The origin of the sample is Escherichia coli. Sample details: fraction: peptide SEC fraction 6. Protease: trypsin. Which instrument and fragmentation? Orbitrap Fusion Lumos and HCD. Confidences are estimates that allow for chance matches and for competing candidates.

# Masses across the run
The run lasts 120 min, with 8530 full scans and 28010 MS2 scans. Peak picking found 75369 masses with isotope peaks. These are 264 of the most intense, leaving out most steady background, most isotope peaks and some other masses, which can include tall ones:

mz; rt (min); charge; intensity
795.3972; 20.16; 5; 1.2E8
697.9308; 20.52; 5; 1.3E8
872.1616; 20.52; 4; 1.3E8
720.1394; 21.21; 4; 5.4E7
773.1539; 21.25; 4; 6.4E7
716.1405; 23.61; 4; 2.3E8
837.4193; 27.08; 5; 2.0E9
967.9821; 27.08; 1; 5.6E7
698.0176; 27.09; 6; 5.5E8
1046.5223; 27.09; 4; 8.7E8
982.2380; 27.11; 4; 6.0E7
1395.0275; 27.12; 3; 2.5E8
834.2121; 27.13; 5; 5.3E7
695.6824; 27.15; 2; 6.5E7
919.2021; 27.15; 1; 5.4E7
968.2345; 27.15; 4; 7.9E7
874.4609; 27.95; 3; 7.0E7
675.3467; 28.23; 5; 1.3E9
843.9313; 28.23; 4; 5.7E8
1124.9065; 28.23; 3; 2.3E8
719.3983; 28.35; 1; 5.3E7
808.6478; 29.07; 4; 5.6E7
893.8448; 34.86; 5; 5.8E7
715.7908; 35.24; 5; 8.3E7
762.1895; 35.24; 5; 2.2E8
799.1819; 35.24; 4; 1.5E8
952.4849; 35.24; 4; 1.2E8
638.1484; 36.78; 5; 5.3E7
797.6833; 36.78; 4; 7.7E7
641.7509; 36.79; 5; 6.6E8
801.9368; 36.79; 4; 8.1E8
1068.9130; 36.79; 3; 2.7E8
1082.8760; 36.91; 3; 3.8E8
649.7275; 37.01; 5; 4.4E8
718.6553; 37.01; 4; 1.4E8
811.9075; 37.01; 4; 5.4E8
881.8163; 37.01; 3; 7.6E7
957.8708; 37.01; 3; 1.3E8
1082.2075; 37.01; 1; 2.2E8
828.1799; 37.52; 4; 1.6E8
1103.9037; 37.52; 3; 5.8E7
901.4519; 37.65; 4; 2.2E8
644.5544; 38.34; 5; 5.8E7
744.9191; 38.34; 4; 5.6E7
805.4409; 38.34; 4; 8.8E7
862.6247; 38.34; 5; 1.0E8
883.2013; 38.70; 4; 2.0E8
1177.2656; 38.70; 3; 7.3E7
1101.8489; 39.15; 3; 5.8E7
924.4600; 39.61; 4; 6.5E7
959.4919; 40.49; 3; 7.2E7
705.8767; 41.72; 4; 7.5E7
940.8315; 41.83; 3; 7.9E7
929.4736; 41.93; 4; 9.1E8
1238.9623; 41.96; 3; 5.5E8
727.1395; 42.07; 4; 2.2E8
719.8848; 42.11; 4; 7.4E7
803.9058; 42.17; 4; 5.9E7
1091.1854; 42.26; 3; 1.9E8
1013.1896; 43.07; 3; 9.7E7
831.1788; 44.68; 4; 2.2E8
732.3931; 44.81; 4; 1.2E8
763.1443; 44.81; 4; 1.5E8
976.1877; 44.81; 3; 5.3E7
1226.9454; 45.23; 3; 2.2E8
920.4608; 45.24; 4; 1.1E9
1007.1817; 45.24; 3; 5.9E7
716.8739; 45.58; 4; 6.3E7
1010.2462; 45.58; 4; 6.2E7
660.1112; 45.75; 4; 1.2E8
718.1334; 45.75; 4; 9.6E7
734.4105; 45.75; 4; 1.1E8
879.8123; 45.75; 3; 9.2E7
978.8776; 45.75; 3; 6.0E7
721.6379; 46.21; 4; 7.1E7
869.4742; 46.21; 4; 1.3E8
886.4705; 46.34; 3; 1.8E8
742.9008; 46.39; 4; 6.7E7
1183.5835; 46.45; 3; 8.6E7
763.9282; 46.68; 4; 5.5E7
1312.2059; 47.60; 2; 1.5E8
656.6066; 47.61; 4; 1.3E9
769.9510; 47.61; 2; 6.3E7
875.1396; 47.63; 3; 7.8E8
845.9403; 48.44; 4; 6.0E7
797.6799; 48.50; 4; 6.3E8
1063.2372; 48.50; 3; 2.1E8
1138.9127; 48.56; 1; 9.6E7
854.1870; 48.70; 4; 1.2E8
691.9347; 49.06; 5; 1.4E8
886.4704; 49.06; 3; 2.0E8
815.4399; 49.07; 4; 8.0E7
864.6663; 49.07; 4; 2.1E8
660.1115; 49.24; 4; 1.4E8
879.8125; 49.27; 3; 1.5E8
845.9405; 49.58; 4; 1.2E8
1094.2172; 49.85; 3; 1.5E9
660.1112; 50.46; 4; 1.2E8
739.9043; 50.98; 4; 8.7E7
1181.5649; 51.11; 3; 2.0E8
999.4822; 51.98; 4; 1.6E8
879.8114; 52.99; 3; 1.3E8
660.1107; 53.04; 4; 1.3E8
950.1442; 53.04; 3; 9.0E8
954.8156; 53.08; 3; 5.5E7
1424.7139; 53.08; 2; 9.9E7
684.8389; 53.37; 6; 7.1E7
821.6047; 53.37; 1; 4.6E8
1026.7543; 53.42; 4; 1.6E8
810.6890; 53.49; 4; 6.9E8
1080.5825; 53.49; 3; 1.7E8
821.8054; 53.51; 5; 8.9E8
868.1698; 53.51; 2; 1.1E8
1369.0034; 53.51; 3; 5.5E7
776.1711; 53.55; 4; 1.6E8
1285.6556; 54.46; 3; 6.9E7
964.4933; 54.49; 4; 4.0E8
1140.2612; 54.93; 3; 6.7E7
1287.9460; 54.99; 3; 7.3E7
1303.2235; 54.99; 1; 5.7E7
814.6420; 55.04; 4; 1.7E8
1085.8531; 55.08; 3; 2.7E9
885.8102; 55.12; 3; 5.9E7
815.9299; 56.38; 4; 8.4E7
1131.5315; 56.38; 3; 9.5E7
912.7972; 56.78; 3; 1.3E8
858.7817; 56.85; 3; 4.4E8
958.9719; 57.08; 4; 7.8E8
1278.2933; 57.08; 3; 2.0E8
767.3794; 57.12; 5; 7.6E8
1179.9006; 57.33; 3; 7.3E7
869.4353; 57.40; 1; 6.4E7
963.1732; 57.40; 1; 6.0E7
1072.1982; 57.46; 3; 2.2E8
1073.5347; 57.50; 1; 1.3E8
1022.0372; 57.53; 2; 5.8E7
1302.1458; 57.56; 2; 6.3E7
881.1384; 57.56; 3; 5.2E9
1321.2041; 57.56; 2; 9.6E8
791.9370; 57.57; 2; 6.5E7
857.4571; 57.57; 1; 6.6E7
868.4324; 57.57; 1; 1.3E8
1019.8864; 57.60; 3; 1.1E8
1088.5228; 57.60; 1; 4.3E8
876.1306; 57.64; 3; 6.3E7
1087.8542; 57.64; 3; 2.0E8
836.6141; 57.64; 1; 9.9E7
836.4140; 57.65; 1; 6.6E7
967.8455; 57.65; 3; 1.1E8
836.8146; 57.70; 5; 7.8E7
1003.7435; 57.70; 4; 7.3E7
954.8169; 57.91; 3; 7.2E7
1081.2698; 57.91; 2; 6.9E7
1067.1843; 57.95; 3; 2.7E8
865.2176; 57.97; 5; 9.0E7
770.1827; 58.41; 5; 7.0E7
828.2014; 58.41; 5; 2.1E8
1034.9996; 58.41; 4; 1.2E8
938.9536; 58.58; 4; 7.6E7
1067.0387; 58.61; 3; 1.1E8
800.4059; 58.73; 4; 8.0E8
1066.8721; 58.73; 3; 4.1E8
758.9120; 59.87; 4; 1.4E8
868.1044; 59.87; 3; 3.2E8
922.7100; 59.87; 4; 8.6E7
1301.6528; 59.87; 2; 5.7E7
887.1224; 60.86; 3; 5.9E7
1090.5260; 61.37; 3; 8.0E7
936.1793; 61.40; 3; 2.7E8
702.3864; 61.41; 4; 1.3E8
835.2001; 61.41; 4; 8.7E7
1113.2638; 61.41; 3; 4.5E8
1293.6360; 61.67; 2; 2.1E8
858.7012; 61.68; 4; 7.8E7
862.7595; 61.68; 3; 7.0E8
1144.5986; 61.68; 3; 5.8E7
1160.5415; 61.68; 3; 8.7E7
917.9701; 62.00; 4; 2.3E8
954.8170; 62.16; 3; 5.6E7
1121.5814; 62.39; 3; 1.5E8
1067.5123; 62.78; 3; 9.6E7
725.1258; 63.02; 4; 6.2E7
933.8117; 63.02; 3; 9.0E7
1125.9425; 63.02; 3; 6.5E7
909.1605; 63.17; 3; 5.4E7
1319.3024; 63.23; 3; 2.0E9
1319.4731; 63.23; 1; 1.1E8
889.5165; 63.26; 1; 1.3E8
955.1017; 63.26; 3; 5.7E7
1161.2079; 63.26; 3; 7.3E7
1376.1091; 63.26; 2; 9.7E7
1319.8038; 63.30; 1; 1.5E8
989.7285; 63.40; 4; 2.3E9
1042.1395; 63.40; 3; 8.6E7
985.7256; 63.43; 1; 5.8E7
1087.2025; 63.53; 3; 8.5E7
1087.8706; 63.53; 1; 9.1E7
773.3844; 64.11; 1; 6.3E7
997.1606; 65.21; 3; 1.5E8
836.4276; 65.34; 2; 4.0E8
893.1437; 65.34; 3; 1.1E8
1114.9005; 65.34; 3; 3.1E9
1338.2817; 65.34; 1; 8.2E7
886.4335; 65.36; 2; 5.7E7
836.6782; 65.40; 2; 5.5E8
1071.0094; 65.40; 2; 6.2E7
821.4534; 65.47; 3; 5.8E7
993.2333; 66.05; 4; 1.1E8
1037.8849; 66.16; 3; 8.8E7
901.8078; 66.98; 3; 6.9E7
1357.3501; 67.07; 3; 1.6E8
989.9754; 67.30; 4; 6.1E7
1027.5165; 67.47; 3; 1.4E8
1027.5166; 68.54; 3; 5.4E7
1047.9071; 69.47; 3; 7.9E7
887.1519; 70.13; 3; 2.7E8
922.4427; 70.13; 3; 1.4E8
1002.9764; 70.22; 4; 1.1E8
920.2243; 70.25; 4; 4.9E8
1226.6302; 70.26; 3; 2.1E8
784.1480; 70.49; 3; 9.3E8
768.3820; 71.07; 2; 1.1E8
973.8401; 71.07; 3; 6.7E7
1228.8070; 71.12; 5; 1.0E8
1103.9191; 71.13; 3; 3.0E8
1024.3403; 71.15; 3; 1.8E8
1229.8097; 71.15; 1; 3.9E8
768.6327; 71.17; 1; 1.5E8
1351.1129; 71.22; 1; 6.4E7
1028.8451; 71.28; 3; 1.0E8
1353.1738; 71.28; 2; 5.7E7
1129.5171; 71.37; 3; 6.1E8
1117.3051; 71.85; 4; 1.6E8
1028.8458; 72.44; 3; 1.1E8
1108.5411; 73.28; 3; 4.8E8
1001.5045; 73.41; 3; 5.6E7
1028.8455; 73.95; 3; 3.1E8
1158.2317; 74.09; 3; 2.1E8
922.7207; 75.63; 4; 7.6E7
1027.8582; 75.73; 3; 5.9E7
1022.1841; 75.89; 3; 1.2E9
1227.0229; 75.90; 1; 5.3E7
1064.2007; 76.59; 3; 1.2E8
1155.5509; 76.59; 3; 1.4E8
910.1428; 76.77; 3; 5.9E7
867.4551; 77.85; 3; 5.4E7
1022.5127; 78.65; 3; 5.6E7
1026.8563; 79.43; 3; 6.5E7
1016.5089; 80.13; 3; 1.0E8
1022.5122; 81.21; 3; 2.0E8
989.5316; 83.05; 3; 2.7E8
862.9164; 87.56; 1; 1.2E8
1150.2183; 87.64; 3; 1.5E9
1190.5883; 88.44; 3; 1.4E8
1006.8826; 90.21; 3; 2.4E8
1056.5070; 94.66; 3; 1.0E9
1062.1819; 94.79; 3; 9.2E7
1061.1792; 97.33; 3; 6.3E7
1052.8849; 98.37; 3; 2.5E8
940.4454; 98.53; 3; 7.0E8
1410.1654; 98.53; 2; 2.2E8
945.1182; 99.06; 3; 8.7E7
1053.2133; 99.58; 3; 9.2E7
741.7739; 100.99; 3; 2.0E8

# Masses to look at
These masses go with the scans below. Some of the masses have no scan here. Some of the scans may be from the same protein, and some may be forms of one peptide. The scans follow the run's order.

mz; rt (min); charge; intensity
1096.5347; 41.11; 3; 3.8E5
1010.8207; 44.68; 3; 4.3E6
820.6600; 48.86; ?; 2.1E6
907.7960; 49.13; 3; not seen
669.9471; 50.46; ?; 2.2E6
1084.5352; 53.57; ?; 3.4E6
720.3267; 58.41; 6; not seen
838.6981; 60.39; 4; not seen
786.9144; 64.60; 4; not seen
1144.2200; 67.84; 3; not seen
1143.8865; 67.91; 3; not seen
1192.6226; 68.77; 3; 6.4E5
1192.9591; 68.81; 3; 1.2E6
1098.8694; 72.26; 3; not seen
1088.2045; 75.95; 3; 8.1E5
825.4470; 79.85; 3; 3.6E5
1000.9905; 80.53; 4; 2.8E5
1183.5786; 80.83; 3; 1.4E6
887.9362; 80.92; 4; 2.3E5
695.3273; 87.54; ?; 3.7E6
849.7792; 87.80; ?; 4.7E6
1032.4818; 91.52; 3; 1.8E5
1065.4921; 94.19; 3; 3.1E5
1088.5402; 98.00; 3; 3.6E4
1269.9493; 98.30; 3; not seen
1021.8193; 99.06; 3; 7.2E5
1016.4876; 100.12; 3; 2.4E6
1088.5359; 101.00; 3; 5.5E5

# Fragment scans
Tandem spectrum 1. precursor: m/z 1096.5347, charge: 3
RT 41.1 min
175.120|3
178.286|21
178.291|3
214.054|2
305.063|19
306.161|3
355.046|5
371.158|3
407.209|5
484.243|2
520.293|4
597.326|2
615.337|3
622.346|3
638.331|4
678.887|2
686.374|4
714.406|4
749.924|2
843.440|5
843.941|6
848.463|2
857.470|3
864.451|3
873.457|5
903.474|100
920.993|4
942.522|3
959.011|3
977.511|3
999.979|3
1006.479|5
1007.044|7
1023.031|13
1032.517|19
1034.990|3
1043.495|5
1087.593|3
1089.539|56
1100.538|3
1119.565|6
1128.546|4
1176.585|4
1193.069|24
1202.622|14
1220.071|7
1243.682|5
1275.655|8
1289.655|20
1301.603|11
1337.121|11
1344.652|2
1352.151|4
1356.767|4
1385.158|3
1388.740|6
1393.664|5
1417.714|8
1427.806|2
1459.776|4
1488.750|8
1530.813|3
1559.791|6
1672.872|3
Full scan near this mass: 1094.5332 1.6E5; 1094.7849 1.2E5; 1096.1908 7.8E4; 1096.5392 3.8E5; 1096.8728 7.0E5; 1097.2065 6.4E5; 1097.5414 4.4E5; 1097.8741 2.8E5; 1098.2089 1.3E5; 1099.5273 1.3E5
Proposed sequence: SATELLAYC[Carbamidomethyl]NETGYSLSGLAM[Oxidation]QNELALHSK (60%); else other (40%)
Matched peaks: 371.158 -> b4-H2O; 484.243 -> b5-H2O; 597.326 -> b6-H2O; 615.337 -> b6; 686.374 -> b7; 1220.071 -> y22(2+); 1301.603 -> y23(2+); 1337.121 -> y24(2+); 1385.158 -> y25-NH3(2+); 1393.664 -> y25(2+)

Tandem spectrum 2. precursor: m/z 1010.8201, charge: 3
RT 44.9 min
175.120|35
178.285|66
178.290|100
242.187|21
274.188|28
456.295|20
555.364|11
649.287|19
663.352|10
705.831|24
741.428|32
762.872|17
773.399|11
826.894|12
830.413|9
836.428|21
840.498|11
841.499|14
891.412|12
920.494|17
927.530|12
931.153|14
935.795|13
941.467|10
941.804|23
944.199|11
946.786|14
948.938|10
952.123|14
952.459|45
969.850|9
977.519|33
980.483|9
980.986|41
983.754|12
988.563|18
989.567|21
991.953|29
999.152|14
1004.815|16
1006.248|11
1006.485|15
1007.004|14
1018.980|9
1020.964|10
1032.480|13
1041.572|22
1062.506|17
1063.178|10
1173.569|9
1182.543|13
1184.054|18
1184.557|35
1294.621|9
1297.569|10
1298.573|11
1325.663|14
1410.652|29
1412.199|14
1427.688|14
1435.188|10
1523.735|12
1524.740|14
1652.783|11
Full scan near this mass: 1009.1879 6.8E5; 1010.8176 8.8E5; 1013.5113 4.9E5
Proposed sequence: not identified

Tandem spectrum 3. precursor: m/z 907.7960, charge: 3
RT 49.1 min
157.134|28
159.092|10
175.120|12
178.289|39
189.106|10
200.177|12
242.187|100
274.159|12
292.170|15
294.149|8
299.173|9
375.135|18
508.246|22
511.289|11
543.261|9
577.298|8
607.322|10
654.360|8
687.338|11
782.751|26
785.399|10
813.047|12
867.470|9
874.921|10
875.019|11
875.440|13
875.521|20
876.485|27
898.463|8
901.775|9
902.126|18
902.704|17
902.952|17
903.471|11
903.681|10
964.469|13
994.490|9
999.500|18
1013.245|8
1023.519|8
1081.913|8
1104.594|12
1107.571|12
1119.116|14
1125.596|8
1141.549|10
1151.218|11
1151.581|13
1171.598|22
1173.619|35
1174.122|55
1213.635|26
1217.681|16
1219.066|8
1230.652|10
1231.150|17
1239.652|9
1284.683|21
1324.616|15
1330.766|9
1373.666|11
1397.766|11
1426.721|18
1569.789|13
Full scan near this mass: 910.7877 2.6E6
Proposed sequence: MAGDPPDILIQPVC[Carbamidomethyl]PQISTLDFHR isolated at M+1 (90%)
Matched peaks: 175.120 -> y1; 375.135 -> b4; 607.322 -> y10(2+); 687.338 -> y11(2+); 785.399 -> y13(2+); 875.440 -> y7; 1023.519 -> b10; 1151.581 -> b11; 1173.619 -> y20(2+); 1174.122 -> y20(2+) isotope; 1213.635 -> y10; 1373.666 -> y11; 1569.789 -> y13

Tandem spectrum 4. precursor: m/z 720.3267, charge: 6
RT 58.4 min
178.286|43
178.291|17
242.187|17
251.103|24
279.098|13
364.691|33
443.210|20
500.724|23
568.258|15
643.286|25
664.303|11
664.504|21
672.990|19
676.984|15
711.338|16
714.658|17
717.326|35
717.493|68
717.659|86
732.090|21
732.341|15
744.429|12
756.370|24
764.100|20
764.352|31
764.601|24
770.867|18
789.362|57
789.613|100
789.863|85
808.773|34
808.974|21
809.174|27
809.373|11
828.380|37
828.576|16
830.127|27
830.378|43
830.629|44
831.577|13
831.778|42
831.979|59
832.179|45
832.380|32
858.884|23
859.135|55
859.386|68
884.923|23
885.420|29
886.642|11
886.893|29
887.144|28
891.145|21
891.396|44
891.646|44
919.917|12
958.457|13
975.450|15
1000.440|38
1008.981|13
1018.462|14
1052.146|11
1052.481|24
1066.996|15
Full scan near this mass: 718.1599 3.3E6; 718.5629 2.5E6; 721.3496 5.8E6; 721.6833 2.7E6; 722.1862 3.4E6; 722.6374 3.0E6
Proposed sequence: YDNHLLEDYTEEEFKQMDTFIDHDRDMTFSYAAVK (90%)
Matched peaks: 251.103 -> a2; 279.098 -> b2; 443.210 -> b7(2+); 500.724 -> b8(2+); 643.286 -> b5; 672.990 -> y17(3+); 711.338 -> y18(3+); 717.326 -> precursor-H2O(6+); 717.493 -> precursor-NH3(6+); 717.659 -> precursor-NH3(6+) isotope; 756.370 -> b6; 770.867 -> y13(2+); 828.380 -> y14(2+); 884.923 -> y15(2+); 885.420 -> b7; 958.457 -> y16(2+); 975.450 -> y24(3+); 1000.440 -> b8; 1008.981 -> y17(2+); 1018.462 -> y25(3+); 1052.146 -> y26(3+); 1052.481 -> y26(3+) isotope

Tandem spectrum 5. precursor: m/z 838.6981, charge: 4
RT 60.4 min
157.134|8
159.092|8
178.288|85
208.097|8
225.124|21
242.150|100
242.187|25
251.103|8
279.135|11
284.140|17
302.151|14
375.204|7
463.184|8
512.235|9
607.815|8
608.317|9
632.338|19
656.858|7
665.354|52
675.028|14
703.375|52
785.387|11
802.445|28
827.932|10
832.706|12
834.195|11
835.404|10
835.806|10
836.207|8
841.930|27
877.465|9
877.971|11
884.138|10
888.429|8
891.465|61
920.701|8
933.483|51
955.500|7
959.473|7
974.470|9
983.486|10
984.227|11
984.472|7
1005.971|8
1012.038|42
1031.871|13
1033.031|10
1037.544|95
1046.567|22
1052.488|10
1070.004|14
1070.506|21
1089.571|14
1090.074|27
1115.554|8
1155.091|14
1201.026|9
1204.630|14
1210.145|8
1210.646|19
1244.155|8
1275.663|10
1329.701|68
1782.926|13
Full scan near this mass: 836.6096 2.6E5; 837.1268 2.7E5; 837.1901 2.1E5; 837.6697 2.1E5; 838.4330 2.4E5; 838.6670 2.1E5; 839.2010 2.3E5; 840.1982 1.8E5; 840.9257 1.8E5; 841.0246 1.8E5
Proposed sequence: LQPGDEIIVSVAEHHANLVPWLMVAQQTGAK (60%); else other (40%)
Matched peaks: 159.092 -> immonium W; 225.124 -> b2-NH3; 242.150 -> b2; 284.140 -> int. PW; 512.235 -> int. PGDEI; 608.317 -> y11-NH3(2+); 632.338 -> y6; 665.354 -> y12(2+); 675.028 -> b19(3+); 703.375 -> y7; 802.445 -> y8; 834.195 -> precursor-H2O(4+); 933.483 -> y9; 1012.038 -> b19(2+); 1037.544 -> y29(3+); 1046.567 -> y10; 1210.145 -> b22(2+); 1210.646 -> b22(2+) isotope; 1275.663 -> b23(2+); 1329.701 -> y12

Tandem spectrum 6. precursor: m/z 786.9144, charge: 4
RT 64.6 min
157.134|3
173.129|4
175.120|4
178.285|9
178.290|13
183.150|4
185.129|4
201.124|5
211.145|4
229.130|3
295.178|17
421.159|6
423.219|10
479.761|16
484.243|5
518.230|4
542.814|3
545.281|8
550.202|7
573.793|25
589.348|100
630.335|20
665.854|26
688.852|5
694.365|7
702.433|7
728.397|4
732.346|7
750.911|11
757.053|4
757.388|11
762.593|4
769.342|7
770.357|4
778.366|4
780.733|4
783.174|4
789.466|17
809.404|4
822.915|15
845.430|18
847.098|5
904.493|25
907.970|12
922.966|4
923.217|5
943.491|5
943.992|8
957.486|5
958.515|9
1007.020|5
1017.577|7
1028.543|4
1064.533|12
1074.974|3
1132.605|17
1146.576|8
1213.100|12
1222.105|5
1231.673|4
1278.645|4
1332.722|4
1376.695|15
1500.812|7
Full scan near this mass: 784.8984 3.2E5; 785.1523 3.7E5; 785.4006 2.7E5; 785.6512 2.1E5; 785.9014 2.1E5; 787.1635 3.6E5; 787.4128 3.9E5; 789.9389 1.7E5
Proposed sequence: GHHTDIAIIMGLAGNE[Methyl]PATVDIDSIPGFIR (85%); else other (15%)
Matched peaks: 157.134 -> int. IA-CO; 173.129 -> int. TV-CO; 175.120 -> y1; 183.150 -> int. IP-CO; 185.129 -> int. IA; 201.124 -> int. TV; 211.145 -> int. IP; 295.178 -> y5(2+); 423.219 -> b8(2+); 479.761 -> b9(2+); 484.243 -> int. PATVD; 545.281 -> b10(2+); 573.793 -> b11(2+); 589.348 -> y5; 630.335 -> b12(2+); 665.854 -> b13(2+); 694.365 -> b14(2+); 702.433 -> y6; 732.346 -> b7; 750.911 -> y14(2+); 789.466 -> y7; 822.915 -> b16(2+); 845.430 -> b8; 904.493 -> y8; 907.970 -> y17(2+); 943.491 -> y18(2+); 943.992 -> y18(2+) isotope; 957.486 -> b19(2+); 958.515 -> b9; 1007.020 -> b20(2+); 1017.577 -> y9; 1028.543 -> y20(2+); 1064.533 -> b21(2+); 1132.605 -> y10; 1146.576 -> b11; 1213.100 -> b24-H2O(2+); 1222.105 -> b24(2+); 1231.673 -> y11; 1278.645 -> b25(2+); 1332.722 -> y12; 1500.812 -> y14

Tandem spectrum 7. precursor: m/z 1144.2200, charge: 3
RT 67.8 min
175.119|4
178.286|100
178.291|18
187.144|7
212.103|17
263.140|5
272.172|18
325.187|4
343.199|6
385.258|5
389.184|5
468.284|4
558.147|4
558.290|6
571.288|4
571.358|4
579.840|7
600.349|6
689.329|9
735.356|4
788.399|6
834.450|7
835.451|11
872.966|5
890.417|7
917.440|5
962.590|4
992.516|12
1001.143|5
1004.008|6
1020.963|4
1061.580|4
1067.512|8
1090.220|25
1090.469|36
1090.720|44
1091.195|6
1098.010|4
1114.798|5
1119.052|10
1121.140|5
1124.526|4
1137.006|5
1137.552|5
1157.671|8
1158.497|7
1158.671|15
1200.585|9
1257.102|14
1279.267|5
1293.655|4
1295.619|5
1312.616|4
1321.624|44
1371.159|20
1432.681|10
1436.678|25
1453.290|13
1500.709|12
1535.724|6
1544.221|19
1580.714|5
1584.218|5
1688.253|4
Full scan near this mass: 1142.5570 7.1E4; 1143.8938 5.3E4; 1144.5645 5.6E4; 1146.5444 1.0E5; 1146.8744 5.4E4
Proposed sequence: ASALSQMVENYETLIFEAHSTDYQTPQSLR isolated at M+1 (90%)
Matched peaks: 175.119 -> y1; 212.103 -> b3-H2O; 325.187 -> b4-H2O; 343.199 -> b4; 558.290 -> b6; 600.349 -> y5; 689.329 -> b7; 788.399 -> b8; 890.417 -> y15(2+); 917.440 -> b9; 992.516 -> y8; 1067.512 -> y27(3+); 1091.195 -> y28(3+); 1257.102 -> y21(2+); 1295.619 -> y11; 1312.616 -> y22-H2O(2+); 1321.624 -> y22(2+); 1371.159 -> y23(2+); 1432.681 -> y12; 1436.678 -> y24(2+); 1500.709 -> y25(2+); 1535.724 -> y26-NH3(2+); 1544.221 -> y26(2+)

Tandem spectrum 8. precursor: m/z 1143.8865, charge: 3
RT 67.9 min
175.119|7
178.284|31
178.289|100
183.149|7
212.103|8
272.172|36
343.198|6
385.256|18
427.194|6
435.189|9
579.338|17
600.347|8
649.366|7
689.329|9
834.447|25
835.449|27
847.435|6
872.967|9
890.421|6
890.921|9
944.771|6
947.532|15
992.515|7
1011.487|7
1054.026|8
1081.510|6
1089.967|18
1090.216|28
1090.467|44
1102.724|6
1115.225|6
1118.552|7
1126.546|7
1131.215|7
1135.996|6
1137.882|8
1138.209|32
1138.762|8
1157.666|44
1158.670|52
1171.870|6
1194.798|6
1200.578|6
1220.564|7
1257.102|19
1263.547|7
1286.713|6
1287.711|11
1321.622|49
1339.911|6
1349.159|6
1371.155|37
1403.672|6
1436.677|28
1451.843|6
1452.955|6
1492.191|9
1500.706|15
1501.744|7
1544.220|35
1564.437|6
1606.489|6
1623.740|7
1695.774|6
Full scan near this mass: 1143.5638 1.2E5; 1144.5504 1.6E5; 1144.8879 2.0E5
Proposed sequence: ASALSQMVENYETLIFEAHSTDYQTPQSLR (90%)
Matched peaks: 175.119 -> y1; 212.103 -> b3-H2O; 343.198 -> b4; 600.347 -> y5; 689.329 -> b7; 890.421 -> y15(2+); 890.921 -> y15(2+) isotope; 992.515 -> y8; 1054.026 -> y18(2+); 1118.552 -> y19(2+); 1137.882 -> precursor-H2O(3+); 1138.209 -> precursor-NH3(3+); 1257.102 -> y21(2+); 1321.622 -> y22(2+); 1371.155 -> y23(2+); 1436.677 -> y24(2+); 1492.191 -> y25-NH3(2+); 1500.706 -> y25(2+); 1544.220 -> y26(2+)

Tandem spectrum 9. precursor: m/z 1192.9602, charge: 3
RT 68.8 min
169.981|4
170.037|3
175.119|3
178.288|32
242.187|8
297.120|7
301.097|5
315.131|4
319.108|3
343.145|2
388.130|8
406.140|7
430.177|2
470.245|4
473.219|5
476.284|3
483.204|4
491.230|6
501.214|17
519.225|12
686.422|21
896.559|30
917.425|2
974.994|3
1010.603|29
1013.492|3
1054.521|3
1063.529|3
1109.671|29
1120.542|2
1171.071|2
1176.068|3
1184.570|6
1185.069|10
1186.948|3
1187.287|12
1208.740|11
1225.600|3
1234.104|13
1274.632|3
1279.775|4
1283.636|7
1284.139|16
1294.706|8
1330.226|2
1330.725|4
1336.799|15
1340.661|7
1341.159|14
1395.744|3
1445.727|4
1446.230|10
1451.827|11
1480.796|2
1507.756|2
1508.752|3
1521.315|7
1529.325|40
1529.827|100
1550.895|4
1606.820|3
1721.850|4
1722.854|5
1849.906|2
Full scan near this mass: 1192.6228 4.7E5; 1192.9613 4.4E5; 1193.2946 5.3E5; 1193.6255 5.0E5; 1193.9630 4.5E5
Proposed sequence: ASC[Carbamidomethyl]SIPGLMAPVAHNGYWLVDGAVVNPIPISLTR isolated at M+1 (99%)
Matched peaks: 175.119 -> y1; 301.097 -> b3-H2O; 319.108 -> b3; 388.130 -> b4-H2O; 406.140 -> b4; 470.245 -> int. PGLMA; 476.284 -> y4; 491.230 -> a5; 501.214 -> b5-H2O; 519.225 -> b5; 686.422 -> y6; 896.559 -> y8; 917.425 -> b9; 1010.603 -> y9; 1013.492 -> b19(2+); 1054.521 -> b20-NH3(2+); 1109.671 -> y10; 1120.542 -> b21(2+); 1186.948 -> precursor-NH3(3+); 1187.287 -> precursor-NH3(3+) isotope; 1208.740 -> y11; 1225.600 -> b24-NH3(2+); 1234.104 -> b24(2+); 1274.632 -> b25-H2O(2+); 1279.775 -> y12; 1283.636 -> b25(2+); 1284.139 -> b25(2+) isotope; 1294.706 -> y24(2+); 1330.226 -> y25(2+); 1330.725 -> y25(2+) isotope; 1336.799 -> y13; 1340.661 -> b26(2+); 1341.159 -> b26(2+) isotope; 1395.744 -> y26(2+); 1445.727 -> b28(2+); 1446.230 -> b28(2+) isotope; 1451.827 -> y14; 1480.796 -> y28(2+); 1529.325 -> y29(2+); 1529.827 -> y29(2+) isotope; 1550.895 -> y15

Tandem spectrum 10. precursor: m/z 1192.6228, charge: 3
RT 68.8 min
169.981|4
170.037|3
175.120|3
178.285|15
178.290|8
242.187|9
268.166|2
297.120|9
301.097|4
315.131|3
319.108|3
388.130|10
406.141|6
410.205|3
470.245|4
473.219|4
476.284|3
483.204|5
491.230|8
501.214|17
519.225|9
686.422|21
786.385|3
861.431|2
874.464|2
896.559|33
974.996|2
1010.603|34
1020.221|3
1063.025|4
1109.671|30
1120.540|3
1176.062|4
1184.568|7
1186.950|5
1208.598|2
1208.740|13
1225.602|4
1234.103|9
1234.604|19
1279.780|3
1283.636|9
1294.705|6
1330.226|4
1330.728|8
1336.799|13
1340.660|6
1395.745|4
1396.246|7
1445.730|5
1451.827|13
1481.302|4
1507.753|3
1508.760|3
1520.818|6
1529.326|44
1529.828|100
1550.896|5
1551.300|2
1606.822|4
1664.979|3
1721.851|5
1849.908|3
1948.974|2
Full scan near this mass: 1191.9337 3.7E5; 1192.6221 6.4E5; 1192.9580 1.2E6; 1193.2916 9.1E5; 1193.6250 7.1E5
Proposed sequence: ASC[Carbamidomethyl]SIPGLMAPVAHNGYWLVDGAVVNPIPISLTR (99%)
Matched peaks: 175.120 -> y1; 268.166 -> int. IPG; 301.097 -> b3-H2O; 319.108 -> b3; 388.130 -> b4-H2O; 406.141 -> b4; 470.245 -> int. PGLMA; 476.284 -> y4; 491.230 -> a5; 501.214 -> b5-H2O; 519.225 -> b5; 686.422 -> y6; 786.385 -> b8; 896.559 -> y8; 1010.603 -> y9; 1063.025 -> b20(2+); 1109.671 -> y10; 1120.540 -> b21(2+); 1176.062 -> b23-NH3(2+); 1186.950 -> precursor-NH3(3+); 1208.740 -> y11; 1234.103 -> b24(2+); 1234.604 -> b24(2+) isotope; 1279.780 -> y12; 1283.636 -> b25(2+); 1294.705 -> y24(2+); 1330.226 -> y25(2+); 1330.728 -> y25(2+) isotope; 1336.799 -> y13; 1340.660 -> b26(2+); 1395.745 -> y26(2+); 1396.246 -> y26(2+) isotope; 1445.730 -> b28(2+); 1451.827 -> y14; 1520.818 -> y29-NH3(2+); 1529.326 -> y29(2+); 1529.828 -> y29(2+) isotope; 1550.896 -> y15

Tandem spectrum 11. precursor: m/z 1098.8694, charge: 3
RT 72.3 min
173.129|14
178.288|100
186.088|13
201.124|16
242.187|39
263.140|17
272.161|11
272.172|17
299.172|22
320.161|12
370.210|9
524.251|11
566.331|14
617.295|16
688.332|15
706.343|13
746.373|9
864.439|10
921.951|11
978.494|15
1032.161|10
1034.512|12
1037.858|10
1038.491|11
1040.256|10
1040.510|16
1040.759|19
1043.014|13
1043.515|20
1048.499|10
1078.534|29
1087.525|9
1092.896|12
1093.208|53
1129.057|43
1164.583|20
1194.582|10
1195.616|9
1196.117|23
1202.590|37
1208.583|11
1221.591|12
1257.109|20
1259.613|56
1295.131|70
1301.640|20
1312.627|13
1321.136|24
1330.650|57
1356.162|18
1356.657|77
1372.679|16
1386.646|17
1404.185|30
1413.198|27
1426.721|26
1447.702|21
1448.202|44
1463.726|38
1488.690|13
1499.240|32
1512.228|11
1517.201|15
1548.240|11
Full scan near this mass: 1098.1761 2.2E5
Proposed sequence: SLAESFAANFTAELDNAGLAHGTVQW[Dioxidation]FAAPR (80%); else other (20%)
Matched peaks: 173.129 -> a2; 186.088 -> int. AN; 201.124 -> b2; 272.161 -> b3; 272.172 -> y2; 320.161 -> int. FTA; 617.295 -> b6-H2O; 688.332 -> b7-H2O; 706.343 -> b7; 864.439 -> y16(2+); 921.951 -> y17(2+); 978.494 -> y18(2+); 1032.161 -> y29(3+); 1038.491 -> b10; 1043.014 -> y19(2+); 1043.515 -> y19(2+) isotope; 1078.534 -> y20(2+); 1129.057 -> y21(2+); 1164.583 -> y10; 1194.582 -> b24(2+); 1202.590 -> y22(2+); 1259.613 -> y23(2+); 1295.131 -> y24(2+); 1301.640 -> y11; 1330.650 -> y25(2+); 1372.679 -> y12; 1404.185 -> y26(2+); 1447.702 -> y27(2+); 1448.202 -> y27(2+) isotope; 1512.228 -> b29(2+)

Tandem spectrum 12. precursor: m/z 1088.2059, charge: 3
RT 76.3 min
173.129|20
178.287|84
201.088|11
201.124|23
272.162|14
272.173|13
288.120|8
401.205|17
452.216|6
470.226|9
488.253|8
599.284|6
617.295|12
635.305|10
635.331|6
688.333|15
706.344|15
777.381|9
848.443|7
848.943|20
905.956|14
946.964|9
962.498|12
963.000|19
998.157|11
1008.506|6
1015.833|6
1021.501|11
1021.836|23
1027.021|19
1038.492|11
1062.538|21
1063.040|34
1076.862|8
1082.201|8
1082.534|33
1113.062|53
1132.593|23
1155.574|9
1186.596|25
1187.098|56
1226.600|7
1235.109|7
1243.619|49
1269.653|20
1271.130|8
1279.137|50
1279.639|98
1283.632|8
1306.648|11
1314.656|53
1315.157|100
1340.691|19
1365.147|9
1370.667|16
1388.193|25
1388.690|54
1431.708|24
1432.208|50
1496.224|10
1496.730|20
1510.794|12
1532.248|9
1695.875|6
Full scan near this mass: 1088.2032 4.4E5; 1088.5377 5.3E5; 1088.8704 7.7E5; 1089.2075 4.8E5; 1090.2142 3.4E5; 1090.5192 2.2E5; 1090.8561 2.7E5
Proposed sequence: SLAESFAANFTAELDNAGLAHGTVQWFAAPR (99%)
Matched peaks: 173.129 -> a2; 201.088 -> int. AE; 201.124 -> b2; 272.162 -> b3; 272.173 -> y2; 288.120 -> int. AES; 401.205 -> b4; 470.226 -> b5-H2O; 617.295 -> b6-H2O; 635.305 -> b6; 635.331 -> y11(2+); 688.333 -> b7-H2O; 706.344 -> b7; 777.381 -> b8; 848.443 -> y16(2+); 905.956 -> y17(2+); 962.498 -> y18(2+); 963.000 -> y18(2+) isotope; 1021.501 -> y29(3+); 1021.836 -> y29(3+) isotope; 1027.021 -> y19(2+); 1038.492 -> b10; 1062.538 -> y20(2+); 1063.040 -> y20(2+) isotope; 1082.201 -> precursor-H2O(3+); 1082.534 -> precursor-NH3(3+); 1113.062 -> y21(2+); 1132.593 -> y10; 1186.596 -> y22(2+); 1187.098 -> y22(2+) isotope; 1235.109 -> y23-NH3(2+); 1243.619 -> y23(2+); 1269.653 -> y11; 1279.137 -> y24(2+); 1279.639 -> y24(2+) isotope; 1314.656 -> y25(2+); 1315.157 -> y25(2+) isotope; 1340.691 -> y12; 1388.193 -> y26(2+); 1388.690 -> y26(2+) isotope; 1431.708 -> y27(2+); 1432.208 -> y27(2+) isotope; 1496.224 -> b29(2+); 1496.730 -> b29(2+) isotope; 1510.794 -> y14; 1695.875 -> y16

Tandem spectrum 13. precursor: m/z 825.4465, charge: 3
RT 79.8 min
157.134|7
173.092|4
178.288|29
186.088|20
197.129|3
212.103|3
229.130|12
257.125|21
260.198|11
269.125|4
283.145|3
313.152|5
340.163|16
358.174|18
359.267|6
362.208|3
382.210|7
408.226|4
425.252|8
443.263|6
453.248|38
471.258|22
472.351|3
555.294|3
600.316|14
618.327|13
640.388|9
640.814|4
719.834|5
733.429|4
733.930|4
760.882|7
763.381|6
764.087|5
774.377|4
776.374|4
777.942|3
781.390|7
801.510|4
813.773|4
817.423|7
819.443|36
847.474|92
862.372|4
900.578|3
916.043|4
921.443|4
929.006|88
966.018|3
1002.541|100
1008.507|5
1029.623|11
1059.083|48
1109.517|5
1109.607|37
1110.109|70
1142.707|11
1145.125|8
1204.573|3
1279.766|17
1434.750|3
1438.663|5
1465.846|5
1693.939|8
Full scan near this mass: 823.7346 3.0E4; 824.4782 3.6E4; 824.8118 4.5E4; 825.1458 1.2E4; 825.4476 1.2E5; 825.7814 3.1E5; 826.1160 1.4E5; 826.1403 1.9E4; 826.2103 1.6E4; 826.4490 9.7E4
Proposed sequence: GGAATLFYPMWHLEVESLLVLK (99%)
Matched peaks: 173.092 -> int. AT; 186.088 -> b3; 229.130 -> a4; 257.125 -> b4; 260.198 -> y2; 340.163 -> b5-H2O; 358.174 -> b5; 359.267 -> y3; 362.208 -> int. TLF; 443.263 -> a6; 453.248 -> b6-H2O; 471.258 -> b6; 472.351 -> y4; 600.316 -> b7-H2O; 618.327 -> b7; 640.388 -> y11(2+); 733.429 -> y12(2+); 733.930 -> y12(2+) isotope; 763.381 -> b8-H2O; 781.390 -> b8; 801.510 -> y7; 819.443 -> precursor-H2O(3+); 847.474 -> y14(2+); 900.578 -> y8; 929.006 -> y15(2+); 1002.541 -> y16(2+); 1029.623 -> y9; 1059.083 -> y17(2+); 1109.607 -> y18(2+); 1110.109 -> y18(2+) isotope; 1142.707 -> y10; 1145.125 -> y19(2+); 1279.766 -> y11; 1465.846 -> y12; 1693.939 -> y14

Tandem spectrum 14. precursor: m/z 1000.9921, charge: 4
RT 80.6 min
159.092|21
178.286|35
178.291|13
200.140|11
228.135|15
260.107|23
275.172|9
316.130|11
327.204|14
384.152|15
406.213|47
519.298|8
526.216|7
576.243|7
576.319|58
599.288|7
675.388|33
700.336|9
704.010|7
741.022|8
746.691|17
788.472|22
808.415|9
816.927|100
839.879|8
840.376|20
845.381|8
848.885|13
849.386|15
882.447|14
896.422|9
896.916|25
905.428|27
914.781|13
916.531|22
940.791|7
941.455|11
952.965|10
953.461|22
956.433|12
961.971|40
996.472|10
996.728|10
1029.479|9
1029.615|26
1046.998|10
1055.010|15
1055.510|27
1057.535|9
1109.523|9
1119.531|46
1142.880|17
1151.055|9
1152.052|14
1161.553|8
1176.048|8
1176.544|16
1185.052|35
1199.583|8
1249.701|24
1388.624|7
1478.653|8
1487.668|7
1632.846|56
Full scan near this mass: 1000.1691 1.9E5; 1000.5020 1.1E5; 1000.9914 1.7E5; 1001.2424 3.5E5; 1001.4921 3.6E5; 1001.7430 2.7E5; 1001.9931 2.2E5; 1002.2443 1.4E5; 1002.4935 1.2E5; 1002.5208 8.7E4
Proposed sequence: QVVPDYEHLHDAYELLWEMPGNDGYLQLVGIMQK (99%)
Matched peaks: 159.092 -> immonium W; 200.140 -> a2; 228.135 -> b2; 260.107 -> int. MQ; 275.172 -> y2; 316.130 -> int. WE; 327.204 -> b3; 384.152 -> int. PGND; 406.213 -> y3; 519.298 -> y4; 576.319 -> y5; 675.388 -> y6; 746.691 -> b18(3+); 788.472 -> y7; 808.415 -> y15-NH3(2+); 816.927 -> y15(2+); 839.879 -> b14-H2O(2+); 840.376 -> b14-NH3(2+); 848.885 -> b14(2+); 849.386 -> b14(2+) isotope; 882.447 -> y16(2+); 896.422 -> b15-H2O(2+); 896.916 -> b15-NH3(2+); 905.428 -> b15(2+); 916.531 -> y8; 952.965 -> b16-H2O(2+); 953.461 -> b16-NH3(2+); 961.971 -> b16(2+); 996.728 -> precursor-NH3(4+); 1029.615 -> y9; 1055.010 -> b17(2+); 1055.510 -> b17(2+) isotope; 1109.523 -> b28(3+); 1119.531 -> b18(2+); 1161.553 -> b30(3+); 1176.048 -> b19-H2O(2+); 1176.544 -> b19-NH3(2+); 1185.052 -> b19(2+); 1249.701 -> y11; 1632.846 -> y15

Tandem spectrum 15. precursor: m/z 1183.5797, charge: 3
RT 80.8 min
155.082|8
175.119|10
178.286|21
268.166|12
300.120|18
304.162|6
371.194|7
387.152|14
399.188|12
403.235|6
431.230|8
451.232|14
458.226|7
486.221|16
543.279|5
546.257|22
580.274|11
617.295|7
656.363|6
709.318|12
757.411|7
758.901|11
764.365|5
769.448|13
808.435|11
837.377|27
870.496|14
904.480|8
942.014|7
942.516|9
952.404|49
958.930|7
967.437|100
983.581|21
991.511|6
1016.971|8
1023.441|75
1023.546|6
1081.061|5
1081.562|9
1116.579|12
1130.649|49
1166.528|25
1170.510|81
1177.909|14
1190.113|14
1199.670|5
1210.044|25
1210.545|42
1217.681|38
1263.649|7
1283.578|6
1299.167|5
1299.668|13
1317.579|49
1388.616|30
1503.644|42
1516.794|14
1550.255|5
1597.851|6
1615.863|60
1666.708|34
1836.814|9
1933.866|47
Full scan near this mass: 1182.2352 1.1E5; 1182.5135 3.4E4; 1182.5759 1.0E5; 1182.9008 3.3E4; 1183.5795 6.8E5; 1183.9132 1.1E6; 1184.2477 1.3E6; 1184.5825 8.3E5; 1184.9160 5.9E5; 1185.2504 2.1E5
Proposed sequence: LLKGEDITLFSPSDVPGLYDAFFADQEEFER (99%)
Matched peaks: 155.082 -> int. PG; 175.119 -> y1; 268.166 -> int. PGL; 300.120 -> int. PSD; 304.162 -> y2; 387.152 -> int. QEE; 399.188 -> int. PSDV; 431.230 -> int. PGLY; 451.232 -> y3; 546.257 -> int. PGLYD; 580.274 -> y4; 617.295 -> int. PGLYDA; 656.363 -> b6; 709.318 -> y5; 758.901 -> b14(2+); 769.448 -> b7; 808.435 -> b15(2+); 837.377 -> y6; 870.496 -> b8; 942.014 -> b18(2+); 942.516 -> b18(2+) isotope; 952.404 -> y7; 958.930 -> y16-NH3(2+); 967.437 -> y16(2+); 983.581 -> b9; 1016.971 -> y17(2+); 1023.441 -> y8; 1023.546 -> b19(2+); 1081.061 -> b20(2+); 1081.562 -> b20(2+) isotope; 1116.579 -> b21(2+); 1130.649 -> b10; 1166.528 -> y20(2+); 1170.510 -> y9; 1177.909 -> precursor-NH3(3+); 1190.113 -> b22(2+); 1199.670 -> b11-H2O; 1210.044 -> y21(2+); 1210.545 -> y21(2+) isotope; 1217.681 -> b11; 1263.649 -> b23(2+); 1283.578 -> y22(2+); 1299.167 -> b24(2+); 1299.668 -> b24(2+) isotope; 1317.579 -> y10; 1388.616 -> y11; 1503.644 -> y12; 1516.794 -> b14; 1597.851 -> b15-H2O; 1615.863 -> b15; 1666.708 -> y13; 1836.814 -> y15; 1933.866 -> y16

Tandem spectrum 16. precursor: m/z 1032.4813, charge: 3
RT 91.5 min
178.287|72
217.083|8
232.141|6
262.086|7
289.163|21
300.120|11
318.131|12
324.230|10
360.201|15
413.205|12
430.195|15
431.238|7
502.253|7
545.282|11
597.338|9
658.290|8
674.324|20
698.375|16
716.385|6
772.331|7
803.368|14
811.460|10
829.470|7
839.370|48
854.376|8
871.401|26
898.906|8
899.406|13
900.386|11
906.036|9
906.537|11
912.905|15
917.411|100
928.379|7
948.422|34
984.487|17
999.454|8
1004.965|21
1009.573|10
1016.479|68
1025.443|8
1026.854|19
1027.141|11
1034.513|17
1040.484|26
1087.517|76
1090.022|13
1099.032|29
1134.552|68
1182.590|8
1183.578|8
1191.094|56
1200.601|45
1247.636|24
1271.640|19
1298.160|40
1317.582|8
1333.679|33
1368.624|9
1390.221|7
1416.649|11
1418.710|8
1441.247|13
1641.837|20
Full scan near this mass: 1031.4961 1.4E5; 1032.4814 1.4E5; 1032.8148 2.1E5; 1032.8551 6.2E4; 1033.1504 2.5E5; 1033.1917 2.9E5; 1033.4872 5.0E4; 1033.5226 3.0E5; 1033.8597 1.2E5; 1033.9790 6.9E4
Proposed sequence: LSNDPMNVIDW[Dioxidation]VNM[Oxidation]FALAVNEENAAGGR (85%); else other (15%)
Matched peaks: 232.141 -> y2; 262.086 -> int. NM[Oxidation]; 289.163 -> y3; 360.201 -> y4; 430.195 -> b4; 431.238 -> y5; 545.282 -> y6; 658.290 -> b6; 674.324 -> y7; 772.331 -> b7; 803.368 -> y8; 854.376 -> b8-NH3; 871.401 -> b8; 899.406 -> y9-H2O; 900.386 -> y9-NH3; 917.411 -> y9; 984.487 -> b9; 999.454 -> y10-NH3; 1016.479 -> y10; 1087.517 -> y11; 1182.590 -> y12-H2O; 1183.578 -> y12-NH3; 1200.601 -> y12; 1271.640 -> y13; 1317.582 -> b11; 1416.649 -> b12; 1418.710 -> y14

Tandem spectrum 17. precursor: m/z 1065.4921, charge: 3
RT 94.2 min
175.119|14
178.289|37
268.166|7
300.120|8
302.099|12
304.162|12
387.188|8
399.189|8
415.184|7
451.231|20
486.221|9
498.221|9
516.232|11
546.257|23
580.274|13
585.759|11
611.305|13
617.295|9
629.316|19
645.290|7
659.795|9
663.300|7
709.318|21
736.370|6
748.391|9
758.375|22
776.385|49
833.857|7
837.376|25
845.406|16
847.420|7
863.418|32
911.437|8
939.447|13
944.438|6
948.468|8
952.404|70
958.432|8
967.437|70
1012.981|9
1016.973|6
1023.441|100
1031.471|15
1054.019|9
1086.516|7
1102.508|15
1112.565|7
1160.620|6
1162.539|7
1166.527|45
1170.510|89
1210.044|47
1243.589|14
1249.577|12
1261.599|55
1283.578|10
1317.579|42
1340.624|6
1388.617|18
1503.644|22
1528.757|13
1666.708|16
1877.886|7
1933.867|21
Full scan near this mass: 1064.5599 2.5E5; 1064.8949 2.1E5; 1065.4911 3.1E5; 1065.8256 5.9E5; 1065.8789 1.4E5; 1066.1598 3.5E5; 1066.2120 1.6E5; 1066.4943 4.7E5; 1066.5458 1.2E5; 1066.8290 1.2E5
Relative to scan 15, this peptide measures about 354.26 Da lighter. Shared peaks include that scan's y12, y13, y16, y16(2+), y17(2+), y20(2+), y21(2+) and y22(2+). Shifted by that mass: scan 15's b6 to 302.099 (b3 here), b7 to 415.184 (b4 here), b8 to 516.232 (b5 here), b9 to 629.316 (b6 here), b10 to 776.385 (b7 here).
Proposed sequence: GEDITLFSPSDVPGLYDAFFADQEEFER (99%)
Matched peaks: 175.119 -> y1; 268.166 -> int. PGL; 300.120 -> int. PSD; 302.099 -> b3; 304.162 -> y2; 387.188 -> a4; 399.189 -> int. PSDV; 415.184 -> b4; 451.231 -> y3; 498.221 -> b5-H2O; 516.232 -> b5; 546.257 -> int. PGLYD; 580.274 -> y4; 585.759 -> y9(2+); 611.305 -> b6-H2O; 617.295 -> int. PGLYDA; 629.316 -> b6; 709.318 -> y5; 748.391 -> a7; 758.375 -> b7-H2O; 776.385 -> b7; 833.857 -> y13(2+); 837.376 -> y6; 845.406 -> b8-H2O; 863.418 -> b8; 952.404 -> y7; 958.432 -> y16-H2O(2+); 967.437 -> y16(2+); 1016.973 -> y17(2+); 1023.441 -> y8; 1162.539 -> b11; 1166.527 -> y20(2+); 1170.510 -> y9; 1210.044 -> y21(2+); 1243.589 -> b12-H2O; 1261.599 -> b12; 1283.578 -> y22(2+); 1317.579 -> y10; 1388.617 -> y11; 1503.644 -> y12; 1528.757 -> b15; 1666.708 -> y13; 1877.886 -> b18; 1933.867 -> y16

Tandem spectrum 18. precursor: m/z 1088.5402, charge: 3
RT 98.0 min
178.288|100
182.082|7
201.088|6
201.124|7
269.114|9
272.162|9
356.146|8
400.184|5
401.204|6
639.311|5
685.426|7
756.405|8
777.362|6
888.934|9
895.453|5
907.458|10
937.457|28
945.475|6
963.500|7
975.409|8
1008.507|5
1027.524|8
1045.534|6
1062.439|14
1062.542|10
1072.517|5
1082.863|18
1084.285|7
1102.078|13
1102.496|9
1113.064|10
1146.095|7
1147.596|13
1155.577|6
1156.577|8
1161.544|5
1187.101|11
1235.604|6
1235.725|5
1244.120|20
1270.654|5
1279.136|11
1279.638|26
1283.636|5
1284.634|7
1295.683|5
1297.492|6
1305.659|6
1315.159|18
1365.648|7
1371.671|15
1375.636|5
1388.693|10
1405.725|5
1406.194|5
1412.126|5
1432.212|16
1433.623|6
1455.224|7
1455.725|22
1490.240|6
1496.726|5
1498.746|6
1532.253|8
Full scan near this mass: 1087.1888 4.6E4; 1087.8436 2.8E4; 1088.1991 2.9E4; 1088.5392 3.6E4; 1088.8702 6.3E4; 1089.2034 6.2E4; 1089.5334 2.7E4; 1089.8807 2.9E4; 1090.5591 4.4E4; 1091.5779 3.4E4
Relative to scan 12, the neutral mass is about 1.00 Da heavier. Shared peaks include that scan's b2, b3 and b4. Shifted by that mass, divided by the ion's charge: scan 12's b29(2+) to 1496.726, y11 to 1270.654, y19(2+) to 1027.524, y22(2+) to 1187.101, y23(2+) to 1244.120.
Proposed sequence: SLAESFAANFTAELDNAGLAHGTVQ[Deamidated]WFAAPR (75%); else other (25%)
Matched peaks: 201.124 -> b2; 272.162 -> b3; 401.204 -> b4; 756.405 -> y14(2+); 1027.524 -> y19(2+); 1082.863 -> precursor-NH3(3+); 1187.101 -> y22(2+); 1235.604 -> y23-NH3(2+); 1244.120 -> y23(2+); 1270.654 -> y11; 1279.638 -> y24(2+); 1315.159 -> y25(2+); 1388.693 -> y26(2+); 1432.212 -> y27(2+); 1496.726 -> b29(2+); 1532.253 -> y29(2+)

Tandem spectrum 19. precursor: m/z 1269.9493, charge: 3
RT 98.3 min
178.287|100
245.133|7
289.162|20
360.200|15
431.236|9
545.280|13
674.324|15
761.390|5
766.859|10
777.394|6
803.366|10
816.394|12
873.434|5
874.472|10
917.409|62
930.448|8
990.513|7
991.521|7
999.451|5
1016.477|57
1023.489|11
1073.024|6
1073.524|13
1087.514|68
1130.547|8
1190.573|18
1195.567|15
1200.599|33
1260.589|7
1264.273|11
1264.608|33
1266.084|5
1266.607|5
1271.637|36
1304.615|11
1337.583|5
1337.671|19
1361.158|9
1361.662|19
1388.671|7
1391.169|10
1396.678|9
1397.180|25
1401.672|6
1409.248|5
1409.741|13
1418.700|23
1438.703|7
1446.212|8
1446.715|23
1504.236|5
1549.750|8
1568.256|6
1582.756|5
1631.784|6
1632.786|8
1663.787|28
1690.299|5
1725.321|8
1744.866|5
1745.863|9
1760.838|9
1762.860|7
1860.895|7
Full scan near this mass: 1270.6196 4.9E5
Against scan 16, the neutral mass is about 712.40 Da heavier. Shared peaks include that scan's y7, y8, y9, y10, y11, y12, y13 and y14.
Proposed sequence: MLVSSDKLSNDPMNVIDWVNMFALAVNEENAAGGR (98%)
Matched peaks: 245.133 -> b2; 289.162 -> y3; 360.200 -> y4; 431.236 -> b4; 545.280 -> y6; 674.324 -> y7; 761.390 -> b7; 766.859 -> b14(2+); 803.366 -> y8; 816.394 -> b15(2+); 874.472 -> b8; 917.409 -> y9; 930.448 -> b17(2+); 999.451 -> y10-NH3; 1016.477 -> y10; 1023.489 -> b18(2+); 1073.024 -> b19(2+); 1073.524 -> b19(2+) isotope; 1087.514 -> y11; 1190.573 -> b11; 1195.567 -> b21(2+); 1200.599 -> y12; 1260.589 -> b22-NH3(2+); 1264.273 -> precursor-NH3(3+); 1264.608 -> precursor-NH3(3+) isotope; 1271.637 -> y13; 1304.615 -> b23(2+); 1361.158 -> b24(2+); 1361.662 -> b24(2+) isotope; 1396.678 -> b25(2+); 1397.180 -> b25(2+) isotope; 1401.672 -> y14-NH3; 1418.700 -> y14; 1446.212 -> b26(2+); 1446.715 -> b26(2+) isotope; 1549.750 -> y15; 1631.784 -> b15; 1632.786 -> b15 isotope; 1663.787 -> y16; 1744.866 -> b16; 1745.863 -> b16 isotope; 1762.860 -> y17

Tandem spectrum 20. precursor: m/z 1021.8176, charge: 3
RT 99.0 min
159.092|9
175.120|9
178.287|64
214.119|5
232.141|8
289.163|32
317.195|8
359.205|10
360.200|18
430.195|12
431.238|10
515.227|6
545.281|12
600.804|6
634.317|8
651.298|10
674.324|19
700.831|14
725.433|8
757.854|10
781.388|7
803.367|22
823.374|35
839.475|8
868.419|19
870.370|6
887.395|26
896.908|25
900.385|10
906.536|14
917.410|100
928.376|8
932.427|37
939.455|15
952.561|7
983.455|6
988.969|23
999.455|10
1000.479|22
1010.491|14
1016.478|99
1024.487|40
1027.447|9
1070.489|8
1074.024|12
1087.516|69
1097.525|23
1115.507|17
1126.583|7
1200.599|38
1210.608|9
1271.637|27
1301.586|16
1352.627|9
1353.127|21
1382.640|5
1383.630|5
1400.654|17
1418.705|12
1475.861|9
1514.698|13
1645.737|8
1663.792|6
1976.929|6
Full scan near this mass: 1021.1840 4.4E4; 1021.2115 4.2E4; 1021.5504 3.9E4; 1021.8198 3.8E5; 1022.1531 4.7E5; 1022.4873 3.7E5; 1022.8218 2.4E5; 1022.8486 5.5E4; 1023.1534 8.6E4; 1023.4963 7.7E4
Relative to scan 16, this peptide measures about 31.99 Da lighter. Shared peaks include scan 16's y7, y8, y9, y10, y11, y12, y13 and y14.
Proposed sequence: LSNDPM[Oxidation]NVIDWVNMFALAVNEENAAGGR (99%)
Matched peaks: 159.092 -> immonium W; 175.120 -> y1; 214.119 -> int. NV; 232.141 -> y2; 289.163 -> y3; 360.200 -> y4; 430.195 -> b4; 431.238 -> y5; 515.227 -> int. DWVN; 545.281 -> y6; 600.804 -> y12(2+); 674.324 -> y7; 803.367 -> y8; 870.370 -> b8-NH3; 887.395 -> b8; 900.385 -> y9-NH3; 917.410 -> y9; 983.455 -> b9-NH3; 999.455 -> y10-NH3; 1000.479 -> b9; 1016.478 -> y10; 1070.489 -> y11-NH3; 1087.516 -> y11; 1115.507 -> b10; 1200.599 -> y12; 1271.637 -> y13; 1301.586 -> b11; 1382.640 -> b12-H2O; 1383.630 -> b12-NH3; 1400.654 -> b12; 1418.705 -> y14; 1514.698 -> b13; 1645.737 -> b14; 1663.792 -> y16; 1976.929 -> b17

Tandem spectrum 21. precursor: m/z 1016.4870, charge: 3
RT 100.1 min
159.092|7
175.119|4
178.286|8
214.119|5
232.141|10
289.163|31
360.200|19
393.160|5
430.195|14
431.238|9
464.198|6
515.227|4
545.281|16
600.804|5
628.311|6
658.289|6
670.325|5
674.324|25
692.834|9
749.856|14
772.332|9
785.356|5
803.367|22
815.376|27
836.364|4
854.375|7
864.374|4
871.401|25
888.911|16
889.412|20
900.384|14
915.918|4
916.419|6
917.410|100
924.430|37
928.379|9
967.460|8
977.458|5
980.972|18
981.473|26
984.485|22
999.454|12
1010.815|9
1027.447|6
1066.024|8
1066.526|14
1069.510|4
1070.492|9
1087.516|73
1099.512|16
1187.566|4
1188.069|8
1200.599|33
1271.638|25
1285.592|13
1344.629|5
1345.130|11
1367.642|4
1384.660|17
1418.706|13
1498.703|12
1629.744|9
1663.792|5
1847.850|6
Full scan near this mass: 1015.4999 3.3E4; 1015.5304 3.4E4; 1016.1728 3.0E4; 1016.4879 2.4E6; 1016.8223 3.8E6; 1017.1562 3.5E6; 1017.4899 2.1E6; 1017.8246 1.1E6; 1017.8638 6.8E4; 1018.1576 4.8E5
Against scan 20, this peptide measures about 15.99 Da lighter. Shared peaks include scan 20's y8, y9, y11, y12, y12(2+), y13, y14 and y16. Shifted by that mass: scan 20's b8 to 871.401, b9 to 984.485, b10 to 1099.512, b11 to 1285.592, b12 to 1384.660.
Proposed sequence: LSNDPMNVIDWVNMFALAVNEENAAGGR (99%)
Matched peaks: 159.092 -> immonium W; 175.119 -> y1; 214.119 -> int. NV; 232.141 -> y2; 289.163 -> y3; 360.200 -> y4; 393.160 -> int. NMF; 430.195 -> b4; 431.238 -> y5; 464.198 -> int. NMFA; 515.227 -> int. DWVN; 545.281 -> y6; 600.804 -> y12(2+); 658.289 -> b6; 670.325 -> int. PMNVID; 674.324 -> y7; 772.332 -> b7; 785.356 -> y8-H2O; 803.367 -> y8; 854.375 -> b8-NH3; 871.401 -> b8; 900.384 -> y9-NH3; 917.410 -> y9; 967.460 -> b9-NH3; 984.485 -> b9; 999.454 -> y10-NH3; 1010.815 -> precursor-NH3(3+); 1069.510 -> y11-H2O; 1070.492 -> y11-NH3; 1087.516 -> y11; 1099.512 -> b10; 1200.599 -> y12; 1271.638 -> y13; 1285.592 -> b11; 1367.642 -> b12-NH3; 1384.660 -> b12; 1418.706 -> y14; 1498.703 -> b13; 1629.744 -> b14; 1663.792 -> y16; 1847.850 -> b16

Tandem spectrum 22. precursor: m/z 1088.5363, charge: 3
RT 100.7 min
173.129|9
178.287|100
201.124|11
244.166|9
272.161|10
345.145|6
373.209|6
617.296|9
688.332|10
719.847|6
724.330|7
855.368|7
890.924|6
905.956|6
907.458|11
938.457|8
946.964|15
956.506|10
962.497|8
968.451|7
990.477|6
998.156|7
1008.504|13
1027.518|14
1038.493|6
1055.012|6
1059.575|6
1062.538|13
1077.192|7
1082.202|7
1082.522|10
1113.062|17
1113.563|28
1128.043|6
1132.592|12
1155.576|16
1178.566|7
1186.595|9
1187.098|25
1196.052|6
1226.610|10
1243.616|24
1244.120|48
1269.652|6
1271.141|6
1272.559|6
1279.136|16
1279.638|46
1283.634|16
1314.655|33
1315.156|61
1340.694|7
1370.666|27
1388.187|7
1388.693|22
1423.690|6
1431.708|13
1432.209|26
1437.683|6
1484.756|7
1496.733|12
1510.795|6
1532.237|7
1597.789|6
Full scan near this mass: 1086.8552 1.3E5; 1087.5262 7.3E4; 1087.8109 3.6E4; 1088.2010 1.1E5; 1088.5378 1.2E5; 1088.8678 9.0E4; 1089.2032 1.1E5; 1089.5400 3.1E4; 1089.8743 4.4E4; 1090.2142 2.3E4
Proposed sequence: SLAESFAANFTAELDNAGLAHGTVQWFAAPR isolated at M+1 (85%); else other (15%)
Matched peaks: 173.129 -> a2; 201.124 -> b2; 244.166 -> a3; 272.161 -> b3; 617.296 -> b6-H2O; 688.332 -> b7-H2O; 905.956 -> y17(2+); 962.497 -> y18(2+); 1038.493 -> b10; 1062.538 -> y20(2+); 1082.202 -> precursor-H2O(3+); 1082.522 -> precursor-NH3(3+); 1113.062 -> y21(2+); 1113.563 -> y21(2+) isotope; 1132.592 -> y10; 1186.595 -> y22(2+); 1187.098 -> y22(2+) isotope; 1243.616 -> y23(2+); 1244.120 -> y23(2+) isotope; 1269.652 -> y11; 1279.136 -> y24(2+); 1279.638 -> y24(2+) isotope; 1314.655 -> y25(2+); 1315.156 -> y25(2+) isotope; 1340.694 -> y12; 1388.187 -> y26(2+); 1388.693 -> y26(2+) isotope; 1431.708 -> y27(2+); 1432.209 -> y27(2+) isotope; 1510.795 -> y14

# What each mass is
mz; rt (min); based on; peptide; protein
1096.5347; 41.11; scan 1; SATELLAYC[Carbamidomethyl]NETGYSLSGLAM[Oxidation]QNELALHSK (uncertain); sdaA, if the peptide is right
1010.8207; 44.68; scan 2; unknown; -
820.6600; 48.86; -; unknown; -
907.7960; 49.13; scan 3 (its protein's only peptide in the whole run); MAGDPPDILIQPVC[Carbamidomethyl]PQISTLDFHR isolated at M+1; rssA (rests on one peptide)
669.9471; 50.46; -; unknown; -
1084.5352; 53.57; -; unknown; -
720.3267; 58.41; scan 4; YDNHLLEDYTEEEFKQMDTFIDHDRDMTFSYAAVK; nrdA
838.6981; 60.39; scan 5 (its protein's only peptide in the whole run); LQPGDEIIVSVAEHHANLVPWLMVAQQTGAK (uncertain); csdA, if the peptide is right (rests on one peptide)
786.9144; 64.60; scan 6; GHHTDIAIIMGLAGNE[Methyl]PATVDIDSIPGFIR; sdaA
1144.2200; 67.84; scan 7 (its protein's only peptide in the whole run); ASALSQMVENYETLIFEAHSTDYQTPQSLR isolated at M+1; kbaZ (rests on one peptide)
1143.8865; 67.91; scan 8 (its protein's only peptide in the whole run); ASALSQMVENYETLIFEAHSTDYQTPQSLR; kbaZ (rests on one peptide)
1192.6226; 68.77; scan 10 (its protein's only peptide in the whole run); ASC[Carbamidomethyl]SIPGLMAPVAHNGYWLVDGAVVNPIPISLTR; rssA (rests on one peptide)
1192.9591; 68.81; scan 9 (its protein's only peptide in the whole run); ASC[Carbamidomethyl]SIPGLMAPVAHNGYWLVDGAVVNPIPISLTR isolated at M+1; rssA (rests on one peptide)
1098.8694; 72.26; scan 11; SLAESFAANFTAELDNAGLAHGTVQW[Dioxidation]FAAPR (uncertain); glyS, if the peptide is right
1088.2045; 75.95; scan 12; SLAESFAANFTAELDNAGLAHGTVQWFAAPR; glyS
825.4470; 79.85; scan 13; GGAATLFYPMWHLEVESLLVLK; nrdA
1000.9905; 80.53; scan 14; QVVPDYEHLHDAYELLWEMPGNDGYLQLVGIMQK; nrdA
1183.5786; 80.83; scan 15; LLKGEDITLFSPSDVPGLYDAFFADQEEFER; nrdA
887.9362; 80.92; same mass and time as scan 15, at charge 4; LLKGEDITLFSPSDVPGLYDAFFADQEEFER; nrdA
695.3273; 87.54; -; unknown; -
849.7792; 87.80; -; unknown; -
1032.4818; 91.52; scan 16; LSNDPMNVIDW[Dioxidation]VNM[Oxidation]FALAVNEENAAGGR; sdaA
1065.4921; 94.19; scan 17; GEDITLFSPSDVPGLYDAFFADQEEFER; nrdA
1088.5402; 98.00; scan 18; SLAESFAANFTAELDNAGLAHGTVQ[Deamidated]WFAAPR (uncertain); glyS, if the peptide is right
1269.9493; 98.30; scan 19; MLVSSDKLSNDPMNVIDWVNMFALAVNEENAAGGR; sdaA
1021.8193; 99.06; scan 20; LSNDPM[Oxidation]NVIDWVNMFALAVNEENAAGGR; sdaA
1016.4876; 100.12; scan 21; LSNDPMNVIDWVNMFALAVNEENAAGGR; sdaA
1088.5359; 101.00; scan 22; SLAESFAANFTAELDNAGLAHGTVQWFAAPR isolated at M+1; glyS

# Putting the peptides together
- Scans 3, 9 and 10: 2 peptides of NTE family protein RssA (rssA, P0AFR0). These scans cover residues 135-168 and 251-274 of its 301 residues.
- Scans 4, 13, 14, 15 and 17: 5 peptides of Ribonucleoside-diphosphate reductase 1 subunit alpha (nrdA, P00452). These scans cover residues 115-149, 299-320, 347-377 and 654-687 of its 761 residues.
- Scans 6, 16, 19, 20 and 21: 3 peptides of L-serine dehydratase 1 (sdaA, P16095). These scans cover residues 59-88 and 246-280 of its 454 residues. Scan 1 may belong here too.